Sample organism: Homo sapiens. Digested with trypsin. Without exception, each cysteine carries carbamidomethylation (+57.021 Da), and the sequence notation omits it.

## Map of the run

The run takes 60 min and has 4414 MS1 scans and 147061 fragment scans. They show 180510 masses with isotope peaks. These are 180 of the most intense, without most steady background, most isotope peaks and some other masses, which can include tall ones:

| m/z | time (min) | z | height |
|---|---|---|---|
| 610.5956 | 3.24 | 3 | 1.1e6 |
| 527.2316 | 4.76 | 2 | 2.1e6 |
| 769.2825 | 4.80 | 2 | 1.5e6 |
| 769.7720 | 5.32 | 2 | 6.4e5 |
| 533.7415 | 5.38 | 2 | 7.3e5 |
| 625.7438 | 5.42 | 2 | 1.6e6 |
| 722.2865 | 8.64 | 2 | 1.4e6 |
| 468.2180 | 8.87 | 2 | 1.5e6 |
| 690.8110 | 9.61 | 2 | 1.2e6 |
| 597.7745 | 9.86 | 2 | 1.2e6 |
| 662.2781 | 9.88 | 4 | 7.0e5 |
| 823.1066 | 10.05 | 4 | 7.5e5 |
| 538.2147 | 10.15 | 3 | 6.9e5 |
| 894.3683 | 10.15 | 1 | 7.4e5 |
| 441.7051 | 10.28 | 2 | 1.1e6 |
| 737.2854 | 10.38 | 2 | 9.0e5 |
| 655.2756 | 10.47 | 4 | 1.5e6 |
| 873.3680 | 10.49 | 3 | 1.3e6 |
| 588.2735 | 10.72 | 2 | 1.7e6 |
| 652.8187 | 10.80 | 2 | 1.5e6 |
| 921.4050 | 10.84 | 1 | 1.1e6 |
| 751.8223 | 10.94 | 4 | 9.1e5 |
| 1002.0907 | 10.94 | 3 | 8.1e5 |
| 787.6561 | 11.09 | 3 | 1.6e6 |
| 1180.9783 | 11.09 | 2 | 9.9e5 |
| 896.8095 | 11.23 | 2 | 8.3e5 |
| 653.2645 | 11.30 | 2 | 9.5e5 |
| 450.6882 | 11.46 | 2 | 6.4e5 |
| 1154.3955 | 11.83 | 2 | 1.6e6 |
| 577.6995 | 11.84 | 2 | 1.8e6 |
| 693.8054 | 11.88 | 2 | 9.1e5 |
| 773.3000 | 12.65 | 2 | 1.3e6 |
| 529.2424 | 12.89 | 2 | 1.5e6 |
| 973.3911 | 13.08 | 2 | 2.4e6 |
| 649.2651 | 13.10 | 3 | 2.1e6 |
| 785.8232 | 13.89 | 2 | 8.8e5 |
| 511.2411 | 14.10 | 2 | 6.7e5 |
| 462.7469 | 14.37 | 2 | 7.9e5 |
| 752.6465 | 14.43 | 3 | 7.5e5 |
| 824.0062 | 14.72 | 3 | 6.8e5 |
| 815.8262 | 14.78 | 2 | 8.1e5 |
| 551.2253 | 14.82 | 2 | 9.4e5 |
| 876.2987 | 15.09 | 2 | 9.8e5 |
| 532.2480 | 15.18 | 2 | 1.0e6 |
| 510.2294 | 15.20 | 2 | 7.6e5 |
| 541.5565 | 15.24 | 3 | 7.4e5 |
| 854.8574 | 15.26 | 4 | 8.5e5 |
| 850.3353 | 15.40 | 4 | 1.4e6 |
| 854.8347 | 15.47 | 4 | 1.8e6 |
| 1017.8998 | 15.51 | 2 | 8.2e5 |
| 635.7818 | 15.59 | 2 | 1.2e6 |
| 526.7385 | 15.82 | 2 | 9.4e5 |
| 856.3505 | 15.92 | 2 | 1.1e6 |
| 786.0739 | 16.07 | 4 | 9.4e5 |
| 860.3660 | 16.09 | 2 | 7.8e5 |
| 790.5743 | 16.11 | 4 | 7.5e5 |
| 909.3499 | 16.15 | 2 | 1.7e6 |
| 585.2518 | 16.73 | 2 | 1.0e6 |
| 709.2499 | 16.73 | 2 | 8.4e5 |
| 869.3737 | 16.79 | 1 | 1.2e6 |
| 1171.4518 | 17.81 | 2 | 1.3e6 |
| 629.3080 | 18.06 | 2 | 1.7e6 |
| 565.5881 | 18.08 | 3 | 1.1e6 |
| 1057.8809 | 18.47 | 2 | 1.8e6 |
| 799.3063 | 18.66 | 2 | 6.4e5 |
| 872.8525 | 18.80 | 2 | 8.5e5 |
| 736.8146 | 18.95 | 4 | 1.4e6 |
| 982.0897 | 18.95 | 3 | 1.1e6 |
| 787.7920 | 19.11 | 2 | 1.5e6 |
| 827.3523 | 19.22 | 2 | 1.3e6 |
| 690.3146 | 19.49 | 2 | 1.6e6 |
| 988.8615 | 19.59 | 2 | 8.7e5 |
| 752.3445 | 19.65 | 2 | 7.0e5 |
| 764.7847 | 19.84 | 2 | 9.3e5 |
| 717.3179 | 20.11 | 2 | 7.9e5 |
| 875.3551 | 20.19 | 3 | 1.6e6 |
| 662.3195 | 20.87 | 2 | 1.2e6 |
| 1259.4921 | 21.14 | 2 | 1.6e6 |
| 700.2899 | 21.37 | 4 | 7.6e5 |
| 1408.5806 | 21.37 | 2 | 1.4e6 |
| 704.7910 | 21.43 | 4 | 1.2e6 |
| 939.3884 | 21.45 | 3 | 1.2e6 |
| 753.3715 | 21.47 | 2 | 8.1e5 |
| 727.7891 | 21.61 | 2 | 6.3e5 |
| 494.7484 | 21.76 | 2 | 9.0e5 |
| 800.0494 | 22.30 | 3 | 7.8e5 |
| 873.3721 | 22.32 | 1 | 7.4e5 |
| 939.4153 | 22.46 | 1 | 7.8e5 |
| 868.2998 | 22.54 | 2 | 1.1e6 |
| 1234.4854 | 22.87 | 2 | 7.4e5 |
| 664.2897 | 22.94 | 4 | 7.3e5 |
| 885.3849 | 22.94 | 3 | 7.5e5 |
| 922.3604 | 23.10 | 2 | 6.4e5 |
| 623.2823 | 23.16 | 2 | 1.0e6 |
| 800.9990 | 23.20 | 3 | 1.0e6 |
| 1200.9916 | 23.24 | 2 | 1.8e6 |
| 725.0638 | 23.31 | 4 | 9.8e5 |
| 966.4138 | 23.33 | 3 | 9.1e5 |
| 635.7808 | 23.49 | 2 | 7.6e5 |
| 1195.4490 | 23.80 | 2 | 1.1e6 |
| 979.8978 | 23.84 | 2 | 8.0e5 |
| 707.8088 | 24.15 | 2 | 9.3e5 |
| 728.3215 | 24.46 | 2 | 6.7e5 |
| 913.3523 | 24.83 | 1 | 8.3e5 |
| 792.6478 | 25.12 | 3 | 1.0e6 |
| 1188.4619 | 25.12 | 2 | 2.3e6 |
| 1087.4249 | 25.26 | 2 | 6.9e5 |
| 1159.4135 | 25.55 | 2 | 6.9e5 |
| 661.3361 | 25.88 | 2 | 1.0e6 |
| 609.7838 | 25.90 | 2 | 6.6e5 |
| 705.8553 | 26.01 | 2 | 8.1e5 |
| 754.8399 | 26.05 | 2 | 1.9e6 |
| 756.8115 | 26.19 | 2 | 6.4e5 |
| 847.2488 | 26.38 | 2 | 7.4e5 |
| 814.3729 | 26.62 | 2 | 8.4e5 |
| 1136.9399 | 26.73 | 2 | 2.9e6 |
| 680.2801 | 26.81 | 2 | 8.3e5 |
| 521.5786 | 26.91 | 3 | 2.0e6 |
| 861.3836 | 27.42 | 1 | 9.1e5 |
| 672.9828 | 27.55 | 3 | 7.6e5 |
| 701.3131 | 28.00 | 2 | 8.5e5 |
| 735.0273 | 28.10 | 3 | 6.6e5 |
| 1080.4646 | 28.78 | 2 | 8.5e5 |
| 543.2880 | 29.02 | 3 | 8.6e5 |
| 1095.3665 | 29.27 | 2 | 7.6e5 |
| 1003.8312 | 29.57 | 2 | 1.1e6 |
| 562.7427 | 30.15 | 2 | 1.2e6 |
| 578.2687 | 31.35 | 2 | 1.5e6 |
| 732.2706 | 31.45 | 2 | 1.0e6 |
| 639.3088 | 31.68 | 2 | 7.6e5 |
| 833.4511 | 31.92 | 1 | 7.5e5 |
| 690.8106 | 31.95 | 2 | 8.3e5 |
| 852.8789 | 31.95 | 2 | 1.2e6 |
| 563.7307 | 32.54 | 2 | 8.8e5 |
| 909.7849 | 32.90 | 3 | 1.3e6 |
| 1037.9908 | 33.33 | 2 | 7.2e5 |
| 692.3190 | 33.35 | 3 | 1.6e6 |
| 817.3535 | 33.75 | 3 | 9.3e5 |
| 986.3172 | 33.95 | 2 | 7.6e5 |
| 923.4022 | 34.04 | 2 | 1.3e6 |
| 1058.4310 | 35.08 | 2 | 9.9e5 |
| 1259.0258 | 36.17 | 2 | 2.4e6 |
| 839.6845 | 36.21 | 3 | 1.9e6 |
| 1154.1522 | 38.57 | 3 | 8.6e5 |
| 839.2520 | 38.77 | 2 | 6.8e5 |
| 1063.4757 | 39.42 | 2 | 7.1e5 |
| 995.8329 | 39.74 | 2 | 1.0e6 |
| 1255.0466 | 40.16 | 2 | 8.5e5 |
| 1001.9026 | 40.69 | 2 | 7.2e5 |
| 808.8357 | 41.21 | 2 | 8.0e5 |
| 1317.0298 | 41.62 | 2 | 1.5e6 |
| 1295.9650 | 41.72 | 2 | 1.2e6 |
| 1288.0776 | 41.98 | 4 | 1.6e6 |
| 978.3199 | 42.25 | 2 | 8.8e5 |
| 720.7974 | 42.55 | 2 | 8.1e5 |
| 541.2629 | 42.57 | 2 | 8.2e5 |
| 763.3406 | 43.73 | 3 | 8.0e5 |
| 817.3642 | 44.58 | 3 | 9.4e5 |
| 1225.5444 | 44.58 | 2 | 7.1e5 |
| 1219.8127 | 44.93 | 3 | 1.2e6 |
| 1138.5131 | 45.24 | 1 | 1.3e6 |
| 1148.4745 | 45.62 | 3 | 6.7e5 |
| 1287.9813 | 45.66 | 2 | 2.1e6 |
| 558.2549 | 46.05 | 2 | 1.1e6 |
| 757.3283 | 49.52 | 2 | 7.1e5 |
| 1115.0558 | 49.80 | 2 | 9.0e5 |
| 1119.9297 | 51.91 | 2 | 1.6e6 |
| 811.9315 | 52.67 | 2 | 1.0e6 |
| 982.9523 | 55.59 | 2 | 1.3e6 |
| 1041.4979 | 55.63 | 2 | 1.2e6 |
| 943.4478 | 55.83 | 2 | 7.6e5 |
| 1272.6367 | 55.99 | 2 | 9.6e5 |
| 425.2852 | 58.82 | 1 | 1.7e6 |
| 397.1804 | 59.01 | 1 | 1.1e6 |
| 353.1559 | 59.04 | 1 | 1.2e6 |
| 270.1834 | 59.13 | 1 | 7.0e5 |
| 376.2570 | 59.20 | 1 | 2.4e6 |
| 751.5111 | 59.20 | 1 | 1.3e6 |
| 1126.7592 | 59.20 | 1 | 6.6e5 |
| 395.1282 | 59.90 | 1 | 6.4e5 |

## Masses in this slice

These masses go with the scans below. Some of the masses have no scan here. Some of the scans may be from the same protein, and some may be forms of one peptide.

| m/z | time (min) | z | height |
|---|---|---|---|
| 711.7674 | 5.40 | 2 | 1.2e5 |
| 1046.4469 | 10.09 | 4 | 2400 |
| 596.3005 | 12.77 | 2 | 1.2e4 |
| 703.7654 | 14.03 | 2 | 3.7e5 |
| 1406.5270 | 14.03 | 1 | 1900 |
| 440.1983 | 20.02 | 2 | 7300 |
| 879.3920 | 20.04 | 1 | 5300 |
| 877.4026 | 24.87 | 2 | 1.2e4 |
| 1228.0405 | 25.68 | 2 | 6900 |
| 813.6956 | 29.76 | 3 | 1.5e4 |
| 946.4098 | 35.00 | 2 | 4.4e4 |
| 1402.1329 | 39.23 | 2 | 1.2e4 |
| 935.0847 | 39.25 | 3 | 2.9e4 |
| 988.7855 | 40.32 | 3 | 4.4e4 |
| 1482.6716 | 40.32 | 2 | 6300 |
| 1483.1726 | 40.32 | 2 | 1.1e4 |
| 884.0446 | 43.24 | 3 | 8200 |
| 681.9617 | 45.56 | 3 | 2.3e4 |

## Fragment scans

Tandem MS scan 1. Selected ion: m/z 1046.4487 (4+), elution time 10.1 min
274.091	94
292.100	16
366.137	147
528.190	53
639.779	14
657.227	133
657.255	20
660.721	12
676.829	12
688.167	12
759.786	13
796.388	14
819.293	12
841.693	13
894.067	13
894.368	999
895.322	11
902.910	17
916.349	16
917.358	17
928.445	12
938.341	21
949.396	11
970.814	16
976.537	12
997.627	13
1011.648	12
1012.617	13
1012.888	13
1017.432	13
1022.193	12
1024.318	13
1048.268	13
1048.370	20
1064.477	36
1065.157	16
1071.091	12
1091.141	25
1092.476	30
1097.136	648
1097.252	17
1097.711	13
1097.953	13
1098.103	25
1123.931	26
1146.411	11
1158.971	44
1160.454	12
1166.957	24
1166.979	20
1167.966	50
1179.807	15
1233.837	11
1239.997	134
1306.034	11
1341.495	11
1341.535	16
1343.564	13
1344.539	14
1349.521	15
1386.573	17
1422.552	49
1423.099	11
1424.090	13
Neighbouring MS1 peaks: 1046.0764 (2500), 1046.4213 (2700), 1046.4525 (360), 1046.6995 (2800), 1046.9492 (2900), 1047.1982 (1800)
Peptide candidates: unknown

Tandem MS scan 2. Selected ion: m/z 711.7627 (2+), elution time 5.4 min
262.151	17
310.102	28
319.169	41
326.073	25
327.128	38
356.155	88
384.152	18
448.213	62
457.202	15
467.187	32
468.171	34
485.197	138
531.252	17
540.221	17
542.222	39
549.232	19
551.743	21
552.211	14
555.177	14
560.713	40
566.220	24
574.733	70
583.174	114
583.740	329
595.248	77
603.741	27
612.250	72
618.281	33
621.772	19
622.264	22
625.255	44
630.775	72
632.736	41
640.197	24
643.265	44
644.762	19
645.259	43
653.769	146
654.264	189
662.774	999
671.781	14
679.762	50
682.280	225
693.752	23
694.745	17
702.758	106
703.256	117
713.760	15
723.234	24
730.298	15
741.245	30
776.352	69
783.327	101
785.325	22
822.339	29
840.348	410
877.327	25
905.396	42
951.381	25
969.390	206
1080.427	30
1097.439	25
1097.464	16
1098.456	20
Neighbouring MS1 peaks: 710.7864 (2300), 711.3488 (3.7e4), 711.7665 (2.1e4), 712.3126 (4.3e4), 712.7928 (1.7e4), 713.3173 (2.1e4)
Peptide candidates:
1) TGS(ph)QEGTSM(ox)EGSR 95%
Fragment matches:
662.774  precursor-H3PO4++
840.348  y8
583.740  y11-H3PO4++
682.280  y6
969.390  y9
485.197  y9++
703.256  precursor-NH3++
583.174  b5
702.758  precursor-H2O++
783.327  y7
356.155  b4-H3PO4
595.248  y5
612.250  y12-H3PO4++
776.352  y8-CH4SO
448.213  y4
679.762  precursor-CH4SO++
643.265  b7-H3PO4
905.396  y9-CH4SO
319.169  y3
632.736  y11++
542.222  b6-H3PO4
618.281  y6-CH4SO
741.245  b7
1080.427  y10-NH3
822.339  y8-H2O
326.073  b3
877.327  b9-H3PO4
951.381  y9-H2O
640.197  b6
723.234  b7-H2O
549.232  y10++
262.151  y2
531.252  y5-CH4SO
540.221  y10-H2O++
1097.464  y10
730.298  b8-H3PO4
555.177  a5

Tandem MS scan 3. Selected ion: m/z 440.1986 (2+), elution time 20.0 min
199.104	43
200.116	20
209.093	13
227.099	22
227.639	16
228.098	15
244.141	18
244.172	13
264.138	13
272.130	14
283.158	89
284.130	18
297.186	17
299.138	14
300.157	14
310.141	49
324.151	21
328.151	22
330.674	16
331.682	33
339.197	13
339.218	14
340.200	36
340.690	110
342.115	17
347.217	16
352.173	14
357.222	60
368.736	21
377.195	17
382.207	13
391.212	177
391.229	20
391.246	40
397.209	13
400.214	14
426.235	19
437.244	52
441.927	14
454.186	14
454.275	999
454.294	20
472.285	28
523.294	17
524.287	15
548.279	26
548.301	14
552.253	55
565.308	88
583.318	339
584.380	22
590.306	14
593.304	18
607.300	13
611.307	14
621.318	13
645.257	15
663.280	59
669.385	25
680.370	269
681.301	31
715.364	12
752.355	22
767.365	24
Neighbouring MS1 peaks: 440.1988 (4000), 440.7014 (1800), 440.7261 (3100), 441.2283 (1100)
Peptide candidates:
1) TPEPLS(ph)R 99%
Fragment matches:
454.275  y4-H3PO4
583.318  y5-H3PO4
680.370  y6-H3PO4
391.212  precursor-H3PO4++
340.690  y6-H3PO4++
357.222  y3-H3PO4
663.280  y5-H2O
552.253  y4
310.141  b3-H2O
681.301  y5
328.151  b3
244.141  y2-H3PO4
342.115  y2
227.639  y4-H3PO4++
300.157  a3
607.300  b6-H3PO4

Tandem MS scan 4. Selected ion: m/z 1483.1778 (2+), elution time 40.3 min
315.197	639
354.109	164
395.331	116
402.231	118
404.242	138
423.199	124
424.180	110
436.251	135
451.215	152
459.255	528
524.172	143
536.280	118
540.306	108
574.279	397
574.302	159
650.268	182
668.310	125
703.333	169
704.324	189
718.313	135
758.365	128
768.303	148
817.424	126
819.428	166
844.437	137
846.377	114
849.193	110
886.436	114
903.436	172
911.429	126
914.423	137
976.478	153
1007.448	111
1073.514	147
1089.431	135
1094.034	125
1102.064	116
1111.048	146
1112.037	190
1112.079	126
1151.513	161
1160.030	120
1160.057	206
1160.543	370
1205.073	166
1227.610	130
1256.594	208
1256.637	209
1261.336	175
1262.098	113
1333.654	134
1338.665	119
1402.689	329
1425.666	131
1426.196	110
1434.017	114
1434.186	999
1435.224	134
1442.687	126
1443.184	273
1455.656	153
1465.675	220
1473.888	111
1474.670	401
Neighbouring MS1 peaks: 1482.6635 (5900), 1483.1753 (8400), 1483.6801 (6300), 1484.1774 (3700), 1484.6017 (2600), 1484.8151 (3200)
Peptide candidates:
1) S(ph)QVSEDGTLRSLEPEPQQSLEDGSPAK isolated at M+1 45%
2) SQVSEDGTLRS(ph)LEPEPQQSLEDGSPAK isolated at M+1 25%
Too few site-determining ions to place the modification firmly.
Fragment matches for the leading candidate:
315.197  y3
459.255  y5
574.279  y6
1465.675  y14-NH3
1256.594  y12
903.436  y9
703.333  y7
1111.048  y21-H2O++
402.231  y4
846.377  b15-NH3++

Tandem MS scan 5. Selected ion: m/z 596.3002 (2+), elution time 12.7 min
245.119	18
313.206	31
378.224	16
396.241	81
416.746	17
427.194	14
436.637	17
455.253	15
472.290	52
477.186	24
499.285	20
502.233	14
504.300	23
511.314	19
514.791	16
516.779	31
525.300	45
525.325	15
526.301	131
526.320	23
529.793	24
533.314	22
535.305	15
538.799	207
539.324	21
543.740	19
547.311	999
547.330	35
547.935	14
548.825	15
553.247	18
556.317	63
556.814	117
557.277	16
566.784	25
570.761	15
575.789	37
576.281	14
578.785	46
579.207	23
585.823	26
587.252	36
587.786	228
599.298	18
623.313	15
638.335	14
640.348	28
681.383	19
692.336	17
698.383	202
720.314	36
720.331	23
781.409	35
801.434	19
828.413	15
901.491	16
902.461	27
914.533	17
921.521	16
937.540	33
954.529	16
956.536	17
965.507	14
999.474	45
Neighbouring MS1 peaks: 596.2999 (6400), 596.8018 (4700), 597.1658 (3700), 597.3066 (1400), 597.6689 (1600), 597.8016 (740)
Peptide candidates:
1) RRT(ph)PEPLSR 99%
Fragment matches:
547.311  precursor-H3PO4++
587.786  precursor-NH3++
698.383  y6
396.241  b3-H3PO4
472.290  y4
999.474  b8-H2O
720.314  b5
781.409  y7-H3PO4
937.540  y8-H3PO4
313.206  b2
416.746  b7-H3PO4++
455.253  y4-NH3

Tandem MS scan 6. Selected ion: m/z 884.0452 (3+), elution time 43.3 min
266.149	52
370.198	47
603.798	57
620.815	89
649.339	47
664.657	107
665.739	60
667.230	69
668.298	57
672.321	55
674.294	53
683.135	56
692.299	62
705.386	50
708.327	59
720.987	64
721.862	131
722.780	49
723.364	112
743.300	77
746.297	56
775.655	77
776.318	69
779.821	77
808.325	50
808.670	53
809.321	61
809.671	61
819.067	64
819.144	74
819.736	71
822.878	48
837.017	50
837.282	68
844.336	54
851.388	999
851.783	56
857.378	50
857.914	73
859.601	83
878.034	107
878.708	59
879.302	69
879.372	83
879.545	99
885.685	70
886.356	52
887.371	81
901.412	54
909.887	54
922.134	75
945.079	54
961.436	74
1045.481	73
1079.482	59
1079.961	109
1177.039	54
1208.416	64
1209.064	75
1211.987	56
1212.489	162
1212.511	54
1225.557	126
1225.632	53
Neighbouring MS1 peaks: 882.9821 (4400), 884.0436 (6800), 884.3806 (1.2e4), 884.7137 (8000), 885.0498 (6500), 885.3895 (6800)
Peptide candidates:
1) KVPS(ph)EAS(ph)FSDVHLEEGESNSLTK 75%
2) KVPS(ph)EASFS(ph)DVHLEEGESNSLTK 15%
Too few site-determining ions to place the modification firmly.
Fragment matches for the leading candidate:
851.388  precursor-H3PO4+++
721.862  y13++
1079.961  y19++
878.034  precursor-H2O+++
1208.416  b10
692.299  b6
603.798  y11++
1211.987  y21++
672.321  y12++
1212.511  y22-H3PO4++
674.294  b6-H2O
808.325  y21+++
722.780  b12++
822.878  y15++
649.339  y6

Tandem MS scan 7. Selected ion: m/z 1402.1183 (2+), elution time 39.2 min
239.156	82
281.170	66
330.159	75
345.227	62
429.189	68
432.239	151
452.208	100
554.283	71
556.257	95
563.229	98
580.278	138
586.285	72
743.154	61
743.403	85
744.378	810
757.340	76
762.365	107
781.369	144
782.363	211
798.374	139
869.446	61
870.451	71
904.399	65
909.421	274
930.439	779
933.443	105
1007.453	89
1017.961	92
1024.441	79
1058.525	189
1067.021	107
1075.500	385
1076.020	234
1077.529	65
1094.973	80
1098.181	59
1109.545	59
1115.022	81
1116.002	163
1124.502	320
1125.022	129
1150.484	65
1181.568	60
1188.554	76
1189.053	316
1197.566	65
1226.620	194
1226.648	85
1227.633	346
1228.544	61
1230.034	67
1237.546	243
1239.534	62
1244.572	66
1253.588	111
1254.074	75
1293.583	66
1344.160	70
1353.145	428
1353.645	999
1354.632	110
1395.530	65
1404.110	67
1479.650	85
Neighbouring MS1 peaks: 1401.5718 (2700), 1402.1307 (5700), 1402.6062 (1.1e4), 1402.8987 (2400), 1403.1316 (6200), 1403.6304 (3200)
Peptide candidates:
1) SLEPEPQQSLEDGS(ph)PAKGEPSQAWR 90%
Fragment matches:
1353.645  precursor-H3PO4++ isotope
744.378  y6
930.439  y8
1353.145  precursor-H3PO4++
1075.500  y20-H3PO4++
1124.502  y20++
909.421  b8
1237.546  y22++
1226.620  y11
1058.525  y9
1116.002  y20-NH3++
432.239  y3
781.369  b7
452.208  int. PEPQ
556.257  b5
1479.650  b14-H3PO4
1188.554  y22-H3PO4++
330.159  b3
904.399  y16++
1228.544  y22-H2O++
1109.545  b10

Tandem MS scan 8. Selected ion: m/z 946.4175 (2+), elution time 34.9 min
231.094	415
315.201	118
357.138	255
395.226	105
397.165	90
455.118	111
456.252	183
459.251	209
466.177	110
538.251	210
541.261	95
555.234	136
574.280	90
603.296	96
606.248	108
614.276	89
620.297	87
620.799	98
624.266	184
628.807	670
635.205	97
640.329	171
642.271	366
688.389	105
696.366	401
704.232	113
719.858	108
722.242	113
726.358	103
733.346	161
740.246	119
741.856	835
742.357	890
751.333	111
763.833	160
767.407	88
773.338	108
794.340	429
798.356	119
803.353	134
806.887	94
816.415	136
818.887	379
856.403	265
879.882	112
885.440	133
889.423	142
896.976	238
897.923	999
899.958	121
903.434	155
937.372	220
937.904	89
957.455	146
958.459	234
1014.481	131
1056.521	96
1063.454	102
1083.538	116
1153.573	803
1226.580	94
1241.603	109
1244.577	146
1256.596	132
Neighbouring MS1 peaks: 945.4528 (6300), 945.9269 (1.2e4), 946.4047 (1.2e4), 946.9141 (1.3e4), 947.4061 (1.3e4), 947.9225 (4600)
Peptide candidates:
1) S(ph)LEPEPQQSLEDGSPAK 90%
Fragment matches:
742.357  y14++ isotope
741.856  y14++
628.807  y12++
357.138  int. DGSP
538.251  b5-H3PO4
459.251  y5
733.346  y14-NH3++
903.434  y9
816.415  y8
885.440  y9-H2O
1256.596  y12
1014.481  y10-NH3
315.201  y3
620.799  y12-NH3++ isotope
574.280  y6
937.904  precursor-NH3++
620.297  y12-NH3++

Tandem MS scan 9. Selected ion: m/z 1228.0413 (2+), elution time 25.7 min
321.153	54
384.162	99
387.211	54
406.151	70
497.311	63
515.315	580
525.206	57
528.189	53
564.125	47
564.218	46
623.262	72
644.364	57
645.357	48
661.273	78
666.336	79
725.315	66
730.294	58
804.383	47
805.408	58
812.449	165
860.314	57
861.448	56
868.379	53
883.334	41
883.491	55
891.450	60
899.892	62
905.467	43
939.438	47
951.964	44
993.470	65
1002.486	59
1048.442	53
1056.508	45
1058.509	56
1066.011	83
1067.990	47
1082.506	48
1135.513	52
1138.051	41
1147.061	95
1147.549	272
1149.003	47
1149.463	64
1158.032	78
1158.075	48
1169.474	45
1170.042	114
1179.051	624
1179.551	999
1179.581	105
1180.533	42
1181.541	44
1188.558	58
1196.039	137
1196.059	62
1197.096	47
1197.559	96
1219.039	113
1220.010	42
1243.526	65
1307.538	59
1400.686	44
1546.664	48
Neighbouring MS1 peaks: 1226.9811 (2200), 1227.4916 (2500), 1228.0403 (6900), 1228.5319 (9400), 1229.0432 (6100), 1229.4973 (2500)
Peptide candidates:
1) TGSQEGTSM(ox)EGS(ph)RPAAPAEPGTLK 65%
2) TGSQEGTS(ph)M(ox)EGSRPAAPAEPGTLK 20%
Too few site-determining ions to place the modification firmly.
Fragment matches for the leading candidate:
1179.551  precursor-H3PO4++ isotope
1179.051  precursor-H3PO4++
515.315  y5
812.449  y8
1196.039  precursor-CH4SO++
1219.039  precursor-H2O++
661.273  b7
497.311  y5-H2O
730.294  b8-H2O
805.408  y16-H3PO4++
644.364  y6
883.491  y9
939.438  y18-H2O++
1149.003  y22++
1056.508  y21-H3PO4++

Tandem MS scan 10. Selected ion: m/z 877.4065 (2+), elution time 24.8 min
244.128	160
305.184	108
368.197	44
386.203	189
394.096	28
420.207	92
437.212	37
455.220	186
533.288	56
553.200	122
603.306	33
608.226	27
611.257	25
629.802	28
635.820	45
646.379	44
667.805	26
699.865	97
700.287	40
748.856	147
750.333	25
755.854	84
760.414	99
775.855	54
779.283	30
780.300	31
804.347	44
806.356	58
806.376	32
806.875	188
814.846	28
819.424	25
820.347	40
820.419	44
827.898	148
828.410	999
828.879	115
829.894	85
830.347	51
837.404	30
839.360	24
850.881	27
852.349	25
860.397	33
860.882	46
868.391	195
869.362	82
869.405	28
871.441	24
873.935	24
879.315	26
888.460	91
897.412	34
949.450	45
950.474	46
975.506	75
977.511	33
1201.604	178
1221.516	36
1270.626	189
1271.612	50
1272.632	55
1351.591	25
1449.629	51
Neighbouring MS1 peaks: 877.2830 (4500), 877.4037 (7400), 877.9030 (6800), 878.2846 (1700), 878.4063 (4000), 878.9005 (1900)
Peptide candidates:
1) AADKS(ph)PESQNLIDGTK 99%
Fragment matches:
828.410  precursor-H3PO4++
868.391  precursor-H2O++
386.203  b4
1270.626  y12-H3PO4
455.220  b5-H3PO4
1201.604  y11
244.128  int. DK
748.856  y13++
553.200  b5
305.184  y3
760.414  y7
699.865  y13-H3PO4++
420.207  y4
975.506  y9
533.288  y5
1449.629  b13
635.820  y12-H3PO4++
804.347  b15++
368.197  b4-H2O
646.379  y6
1221.516  b11
806.376  y14++
779.283  b7
667.805  b12++
611.257  b11++
1351.591  y12-NH3
871.441  y8-NH3

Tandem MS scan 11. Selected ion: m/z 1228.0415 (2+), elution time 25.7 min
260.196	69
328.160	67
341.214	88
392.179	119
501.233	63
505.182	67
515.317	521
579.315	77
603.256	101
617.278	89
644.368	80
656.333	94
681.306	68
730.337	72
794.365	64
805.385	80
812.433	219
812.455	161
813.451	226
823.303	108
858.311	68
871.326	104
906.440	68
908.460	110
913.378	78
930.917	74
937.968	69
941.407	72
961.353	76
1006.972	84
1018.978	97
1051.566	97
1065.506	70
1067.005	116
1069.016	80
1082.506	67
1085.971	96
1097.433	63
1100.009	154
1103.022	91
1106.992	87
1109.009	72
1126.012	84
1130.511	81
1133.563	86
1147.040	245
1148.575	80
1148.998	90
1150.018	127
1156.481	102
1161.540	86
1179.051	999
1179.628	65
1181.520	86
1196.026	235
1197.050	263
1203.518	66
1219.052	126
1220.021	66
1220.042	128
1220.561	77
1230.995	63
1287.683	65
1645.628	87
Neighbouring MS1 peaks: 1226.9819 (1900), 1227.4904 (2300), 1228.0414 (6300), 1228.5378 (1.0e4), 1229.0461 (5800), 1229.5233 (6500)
Peptide candidates:
1) T(ph)GSQEGTSM(ox)EGSRPAAPAEPGTLK 40%
2) TGS(ph)QEGTSM(ox)EGSRPAAPAEPGTLK 35%
3) TGSQEGTSM(ox)EGS(ph)RPAAPAEPGTLK 10%
Too few site-determining ions to place the modification firmly.
Fragment matches for the leading candidate:
1179.051  precursor-H3PO4++
515.317  y5
812.455  y8
1100.009  y22-H2O++
1219.052  precursor-H2O++
908.460  y18++
1051.566  y11
644.368  y6
1109.009  y22++
1065.506  y21++
260.196  y2

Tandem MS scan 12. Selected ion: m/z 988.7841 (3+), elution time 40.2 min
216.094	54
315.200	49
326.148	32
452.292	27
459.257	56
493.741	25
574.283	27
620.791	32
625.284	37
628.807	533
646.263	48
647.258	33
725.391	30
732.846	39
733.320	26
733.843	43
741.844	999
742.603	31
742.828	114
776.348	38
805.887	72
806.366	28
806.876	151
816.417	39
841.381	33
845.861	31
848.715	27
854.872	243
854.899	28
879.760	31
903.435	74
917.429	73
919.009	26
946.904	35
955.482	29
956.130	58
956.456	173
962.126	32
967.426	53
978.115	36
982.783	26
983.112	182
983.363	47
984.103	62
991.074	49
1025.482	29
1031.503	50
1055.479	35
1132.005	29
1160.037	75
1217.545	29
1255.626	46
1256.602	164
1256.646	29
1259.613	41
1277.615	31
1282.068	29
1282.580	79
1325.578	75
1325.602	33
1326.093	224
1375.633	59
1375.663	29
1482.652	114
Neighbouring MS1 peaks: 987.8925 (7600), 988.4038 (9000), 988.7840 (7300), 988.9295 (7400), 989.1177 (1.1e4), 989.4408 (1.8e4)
Compared with scan 8, this peptide measures about 1072.51 Da heavier. Recurring here: scan 8's y3, y5, y6, y8, y9, y12, y12++ and y14++.
Peptide candidates:
1) SQVSEDGTLRS(ph)LEPEPQQSLEDGSPAK 75%
2) SQVSEDGT(ph)LRSLEPEPQQSLEDGSPAK 20%
Too few site-determining ions to place the modification firmly.
Fragment matches for the leading candidate:
741.844  y14++
628.807  y12++
854.872  b15++
983.112  precursor-NH3+++
956.456  precursor-H3PO4+++ isotope
1256.602  y12
1482.652  b13
1282.580  b23++ isotope
1160.037  y21++
1325.578  b24++
903.435  y9
917.429  b9
805.887  b15-H3PO4++
956.130  precursor-H3PO4+++
459.257  y5
216.094  b2
967.426  b17++
1031.503  y10
315.200  y3
646.263  b6
1255.626  b12-H3PO4
732.846  y14-H2O++
816.417  y8
1325.602  y24++
845.861  b15-H2O++
1217.545  y22++
1282.068  b23++
806.366  y15++
574.283  y6
733.320  b13-NH3++
982.783  precursor-H2O+++

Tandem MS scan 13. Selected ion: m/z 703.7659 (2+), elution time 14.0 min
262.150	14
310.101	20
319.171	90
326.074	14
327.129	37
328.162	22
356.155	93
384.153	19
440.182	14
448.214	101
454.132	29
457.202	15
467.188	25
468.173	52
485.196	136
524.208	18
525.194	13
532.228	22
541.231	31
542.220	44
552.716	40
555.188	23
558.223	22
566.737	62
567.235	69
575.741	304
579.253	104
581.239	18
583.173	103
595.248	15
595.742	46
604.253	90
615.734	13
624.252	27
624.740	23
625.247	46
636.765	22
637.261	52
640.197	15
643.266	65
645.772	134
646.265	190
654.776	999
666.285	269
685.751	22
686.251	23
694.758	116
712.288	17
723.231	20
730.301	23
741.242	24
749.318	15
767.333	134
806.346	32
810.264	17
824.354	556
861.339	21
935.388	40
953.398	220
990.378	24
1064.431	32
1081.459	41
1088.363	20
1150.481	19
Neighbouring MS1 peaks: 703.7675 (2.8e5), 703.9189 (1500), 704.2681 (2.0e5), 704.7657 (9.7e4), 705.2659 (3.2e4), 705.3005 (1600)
Against scan 2, the neutral mass is about 15.99 Da lighter. Shared peaks include scan 2's b3, b5, b6, b7, y2, y3 and y4. Shifted by that mass: scan 2's y5 to 579.253, y6 to 666.285, y7 to 767.333, y8 to 824.354, y9 to 953.398.
Peptide candidates:
1) TGS(ph)QEGTSMEGSR 95%
Fragment matches:
654.776  precursor-H3PO4++
824.354  y8
575.741  y11-H3PO4++
666.285  y6
953.398  y9
485.196  b5-H3PO4
767.333  y7
694.758  precursor-H2O++
579.253  y5
583.173  b5
448.214  y4
356.155  b4-H3PO4
319.171  y3
604.253  y12-H3PO4++
643.266  b7-H3PO4
542.220  b6-H3PO4
1081.459  y10
935.388  y9-H2O
1064.431  y10-NH3
806.346  y8-H2O
541.231  y10++
454.132  b4
990.378  b10-H3PO4
741.242  b7
730.301  b8-H3PO4
532.228  y10-H2O++
861.339  b9-H3PO4
723.231  b7-H2O
1088.363  b10
1150.481  y11-H3PO4
810.264  b8-H2O
640.197  b6
749.318  y7-H2O
262.150  y2
326.074  b3

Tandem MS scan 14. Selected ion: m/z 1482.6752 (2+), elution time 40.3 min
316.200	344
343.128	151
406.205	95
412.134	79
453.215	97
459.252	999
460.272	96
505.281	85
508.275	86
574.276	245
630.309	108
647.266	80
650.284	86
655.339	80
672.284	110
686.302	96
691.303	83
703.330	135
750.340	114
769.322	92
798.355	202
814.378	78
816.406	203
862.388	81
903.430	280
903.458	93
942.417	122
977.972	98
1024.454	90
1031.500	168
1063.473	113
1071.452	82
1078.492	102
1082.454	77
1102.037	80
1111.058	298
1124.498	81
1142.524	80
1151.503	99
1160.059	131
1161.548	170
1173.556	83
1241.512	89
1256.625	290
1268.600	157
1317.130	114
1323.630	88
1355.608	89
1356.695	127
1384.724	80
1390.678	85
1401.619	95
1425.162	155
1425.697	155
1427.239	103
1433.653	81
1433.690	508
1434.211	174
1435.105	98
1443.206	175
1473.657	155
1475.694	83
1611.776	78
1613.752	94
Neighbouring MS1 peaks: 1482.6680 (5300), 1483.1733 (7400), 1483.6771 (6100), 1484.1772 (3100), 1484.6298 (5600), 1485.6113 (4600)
Peptide candidates:
1) SQVSEDGTLRS(ph)LEPEPQQSLEDGSPAK 40%
2) S(ph)QVSEDGTLRSLEPEPQQSLEDGSPAK 40%
3) SQVSEDGT(ph)LRSLEPEPQQSLEDGSPAK 5%
Too few site-determining ions to place the modification firmly.
Fragment matches for the leading candidate:
459.252  y5
1433.690  precursor-H3PO4++
1111.058  y21-H3PO4++
1256.625  y12
903.430  y9
574.276  y6
816.406  y8
1031.500  y10
1473.657  precursor-H2O++
703.330  y7
1160.059  y21++
686.302  y7-NH3
1024.454  y18++
1142.524  b11-H3PO4
1611.776  y15

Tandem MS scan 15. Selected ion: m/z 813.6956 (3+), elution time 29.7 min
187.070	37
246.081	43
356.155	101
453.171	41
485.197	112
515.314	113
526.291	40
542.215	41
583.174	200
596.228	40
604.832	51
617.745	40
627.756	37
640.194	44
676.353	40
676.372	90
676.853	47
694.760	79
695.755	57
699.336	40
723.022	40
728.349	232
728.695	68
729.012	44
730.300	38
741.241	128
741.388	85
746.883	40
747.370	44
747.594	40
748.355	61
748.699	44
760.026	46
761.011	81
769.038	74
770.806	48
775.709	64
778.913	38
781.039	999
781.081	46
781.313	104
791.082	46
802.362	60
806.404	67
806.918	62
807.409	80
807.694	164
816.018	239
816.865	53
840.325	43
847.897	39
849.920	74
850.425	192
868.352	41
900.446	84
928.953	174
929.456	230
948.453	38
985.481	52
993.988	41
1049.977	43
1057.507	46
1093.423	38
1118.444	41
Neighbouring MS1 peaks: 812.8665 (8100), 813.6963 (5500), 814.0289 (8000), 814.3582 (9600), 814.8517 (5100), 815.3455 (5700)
Relative to scan 13, this peptide measures about 1032.55 Da heavier. The peaks in common include scan 13's b5, b6 and b7. Moved by the same mass, divided by the ion's charge: that scan's y10++ to 1057.507 (y21++ here).
Peptide candidates:
1) T(ph)GSQEGTSMEGSRPAAPAEPGTLK 55%
2) TGS(ph)QEGTSMEGSRPAAPAEPGTLK 30%
Too few site-determining ions to place the modification firmly.
Fragment matches for the leading candidate:
781.039  precursor-H3PO4+++
929.456  y19++ isotope
583.174  b5
928.953  y19++
807.694  precursor-H2O+++
741.241  b7
515.314  y5
485.197  b5-H3PO4
356.155  b4-H3PO4
676.372  y14++
900.446  y18++
694.760  b13++
849.920  y17++
806.404  y16++
1057.507  y21++
640.194  b6
542.215  b6-H3PO4
526.291  y11++
730.300  b8-H3PO4
187.070  int. EG

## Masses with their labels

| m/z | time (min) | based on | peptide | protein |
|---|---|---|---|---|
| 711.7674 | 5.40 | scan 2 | TGS(ph)QEGTSM(ox)EGSR | HID1 |
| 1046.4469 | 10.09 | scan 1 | unknown | - |
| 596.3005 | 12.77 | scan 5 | RRT(ph)PEPLSR | HID1 |
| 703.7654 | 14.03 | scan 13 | TGS(ph)QEGTSMEGSR | HID1 |
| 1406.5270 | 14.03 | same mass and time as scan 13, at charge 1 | TGS(ph)QEGTSMEGSR | HID1 |
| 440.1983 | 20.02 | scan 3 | TPEPLS(ph)R | HID1 |
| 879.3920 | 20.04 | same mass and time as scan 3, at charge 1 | TPEPLS(ph)R | HID1 |
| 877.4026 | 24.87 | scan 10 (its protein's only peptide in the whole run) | AADKS(ph)PESQNLIDGTK | ZNF532 (rests on one peptide) |
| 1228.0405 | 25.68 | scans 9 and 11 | TGSQEGTSM(ox)EGS(ph)RPAAPAEPGTLK (site uncertain) | HID1 |
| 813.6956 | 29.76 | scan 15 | T(ph)GSQEGTSMEGSRPAAPAEPGTLK (site uncertain) | HID1 |
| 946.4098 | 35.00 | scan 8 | S(ph)LEPEPQQSLEDGSPAK | HID1 |
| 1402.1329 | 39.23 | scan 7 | SLEPEPQQSLEDGS(ph)PAKGEPSQAWR | HID1 |
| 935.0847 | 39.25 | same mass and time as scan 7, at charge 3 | SLEPEPQQSLEDGS(ph)PAKGEPSQAWR | HID1 |
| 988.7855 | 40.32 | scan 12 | SQVSEDGTLRS(ph)LEPEPQQSLEDGSPAK (site uncertain) | HID1 |
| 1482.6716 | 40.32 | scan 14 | SQVSEDGTLRS(ph)LEPEPQQSLEDGSPAK (site uncertain) | HID1 |
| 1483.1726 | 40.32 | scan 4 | S(ph)QVSEDGTLRSLEPEPQQSLEDGSPAK isolated at M+1 (only a guess) | HID1, if the peptide is right |
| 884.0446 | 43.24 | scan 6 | KVPS(ph)EAS(ph)FSDVHLEEGESNSLTK (site uncertain) | COG3 |
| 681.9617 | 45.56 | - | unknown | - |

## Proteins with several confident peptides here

- Scans 2, 3, 5, 7, 8, 9, 11, 12, 13, 14 and 15: 7 peptides of Protein HID1 (HID1, Q8IV36). These scans cover residues 582-614 and 630-664 of its 788 residues. Scan 4 may belong here too.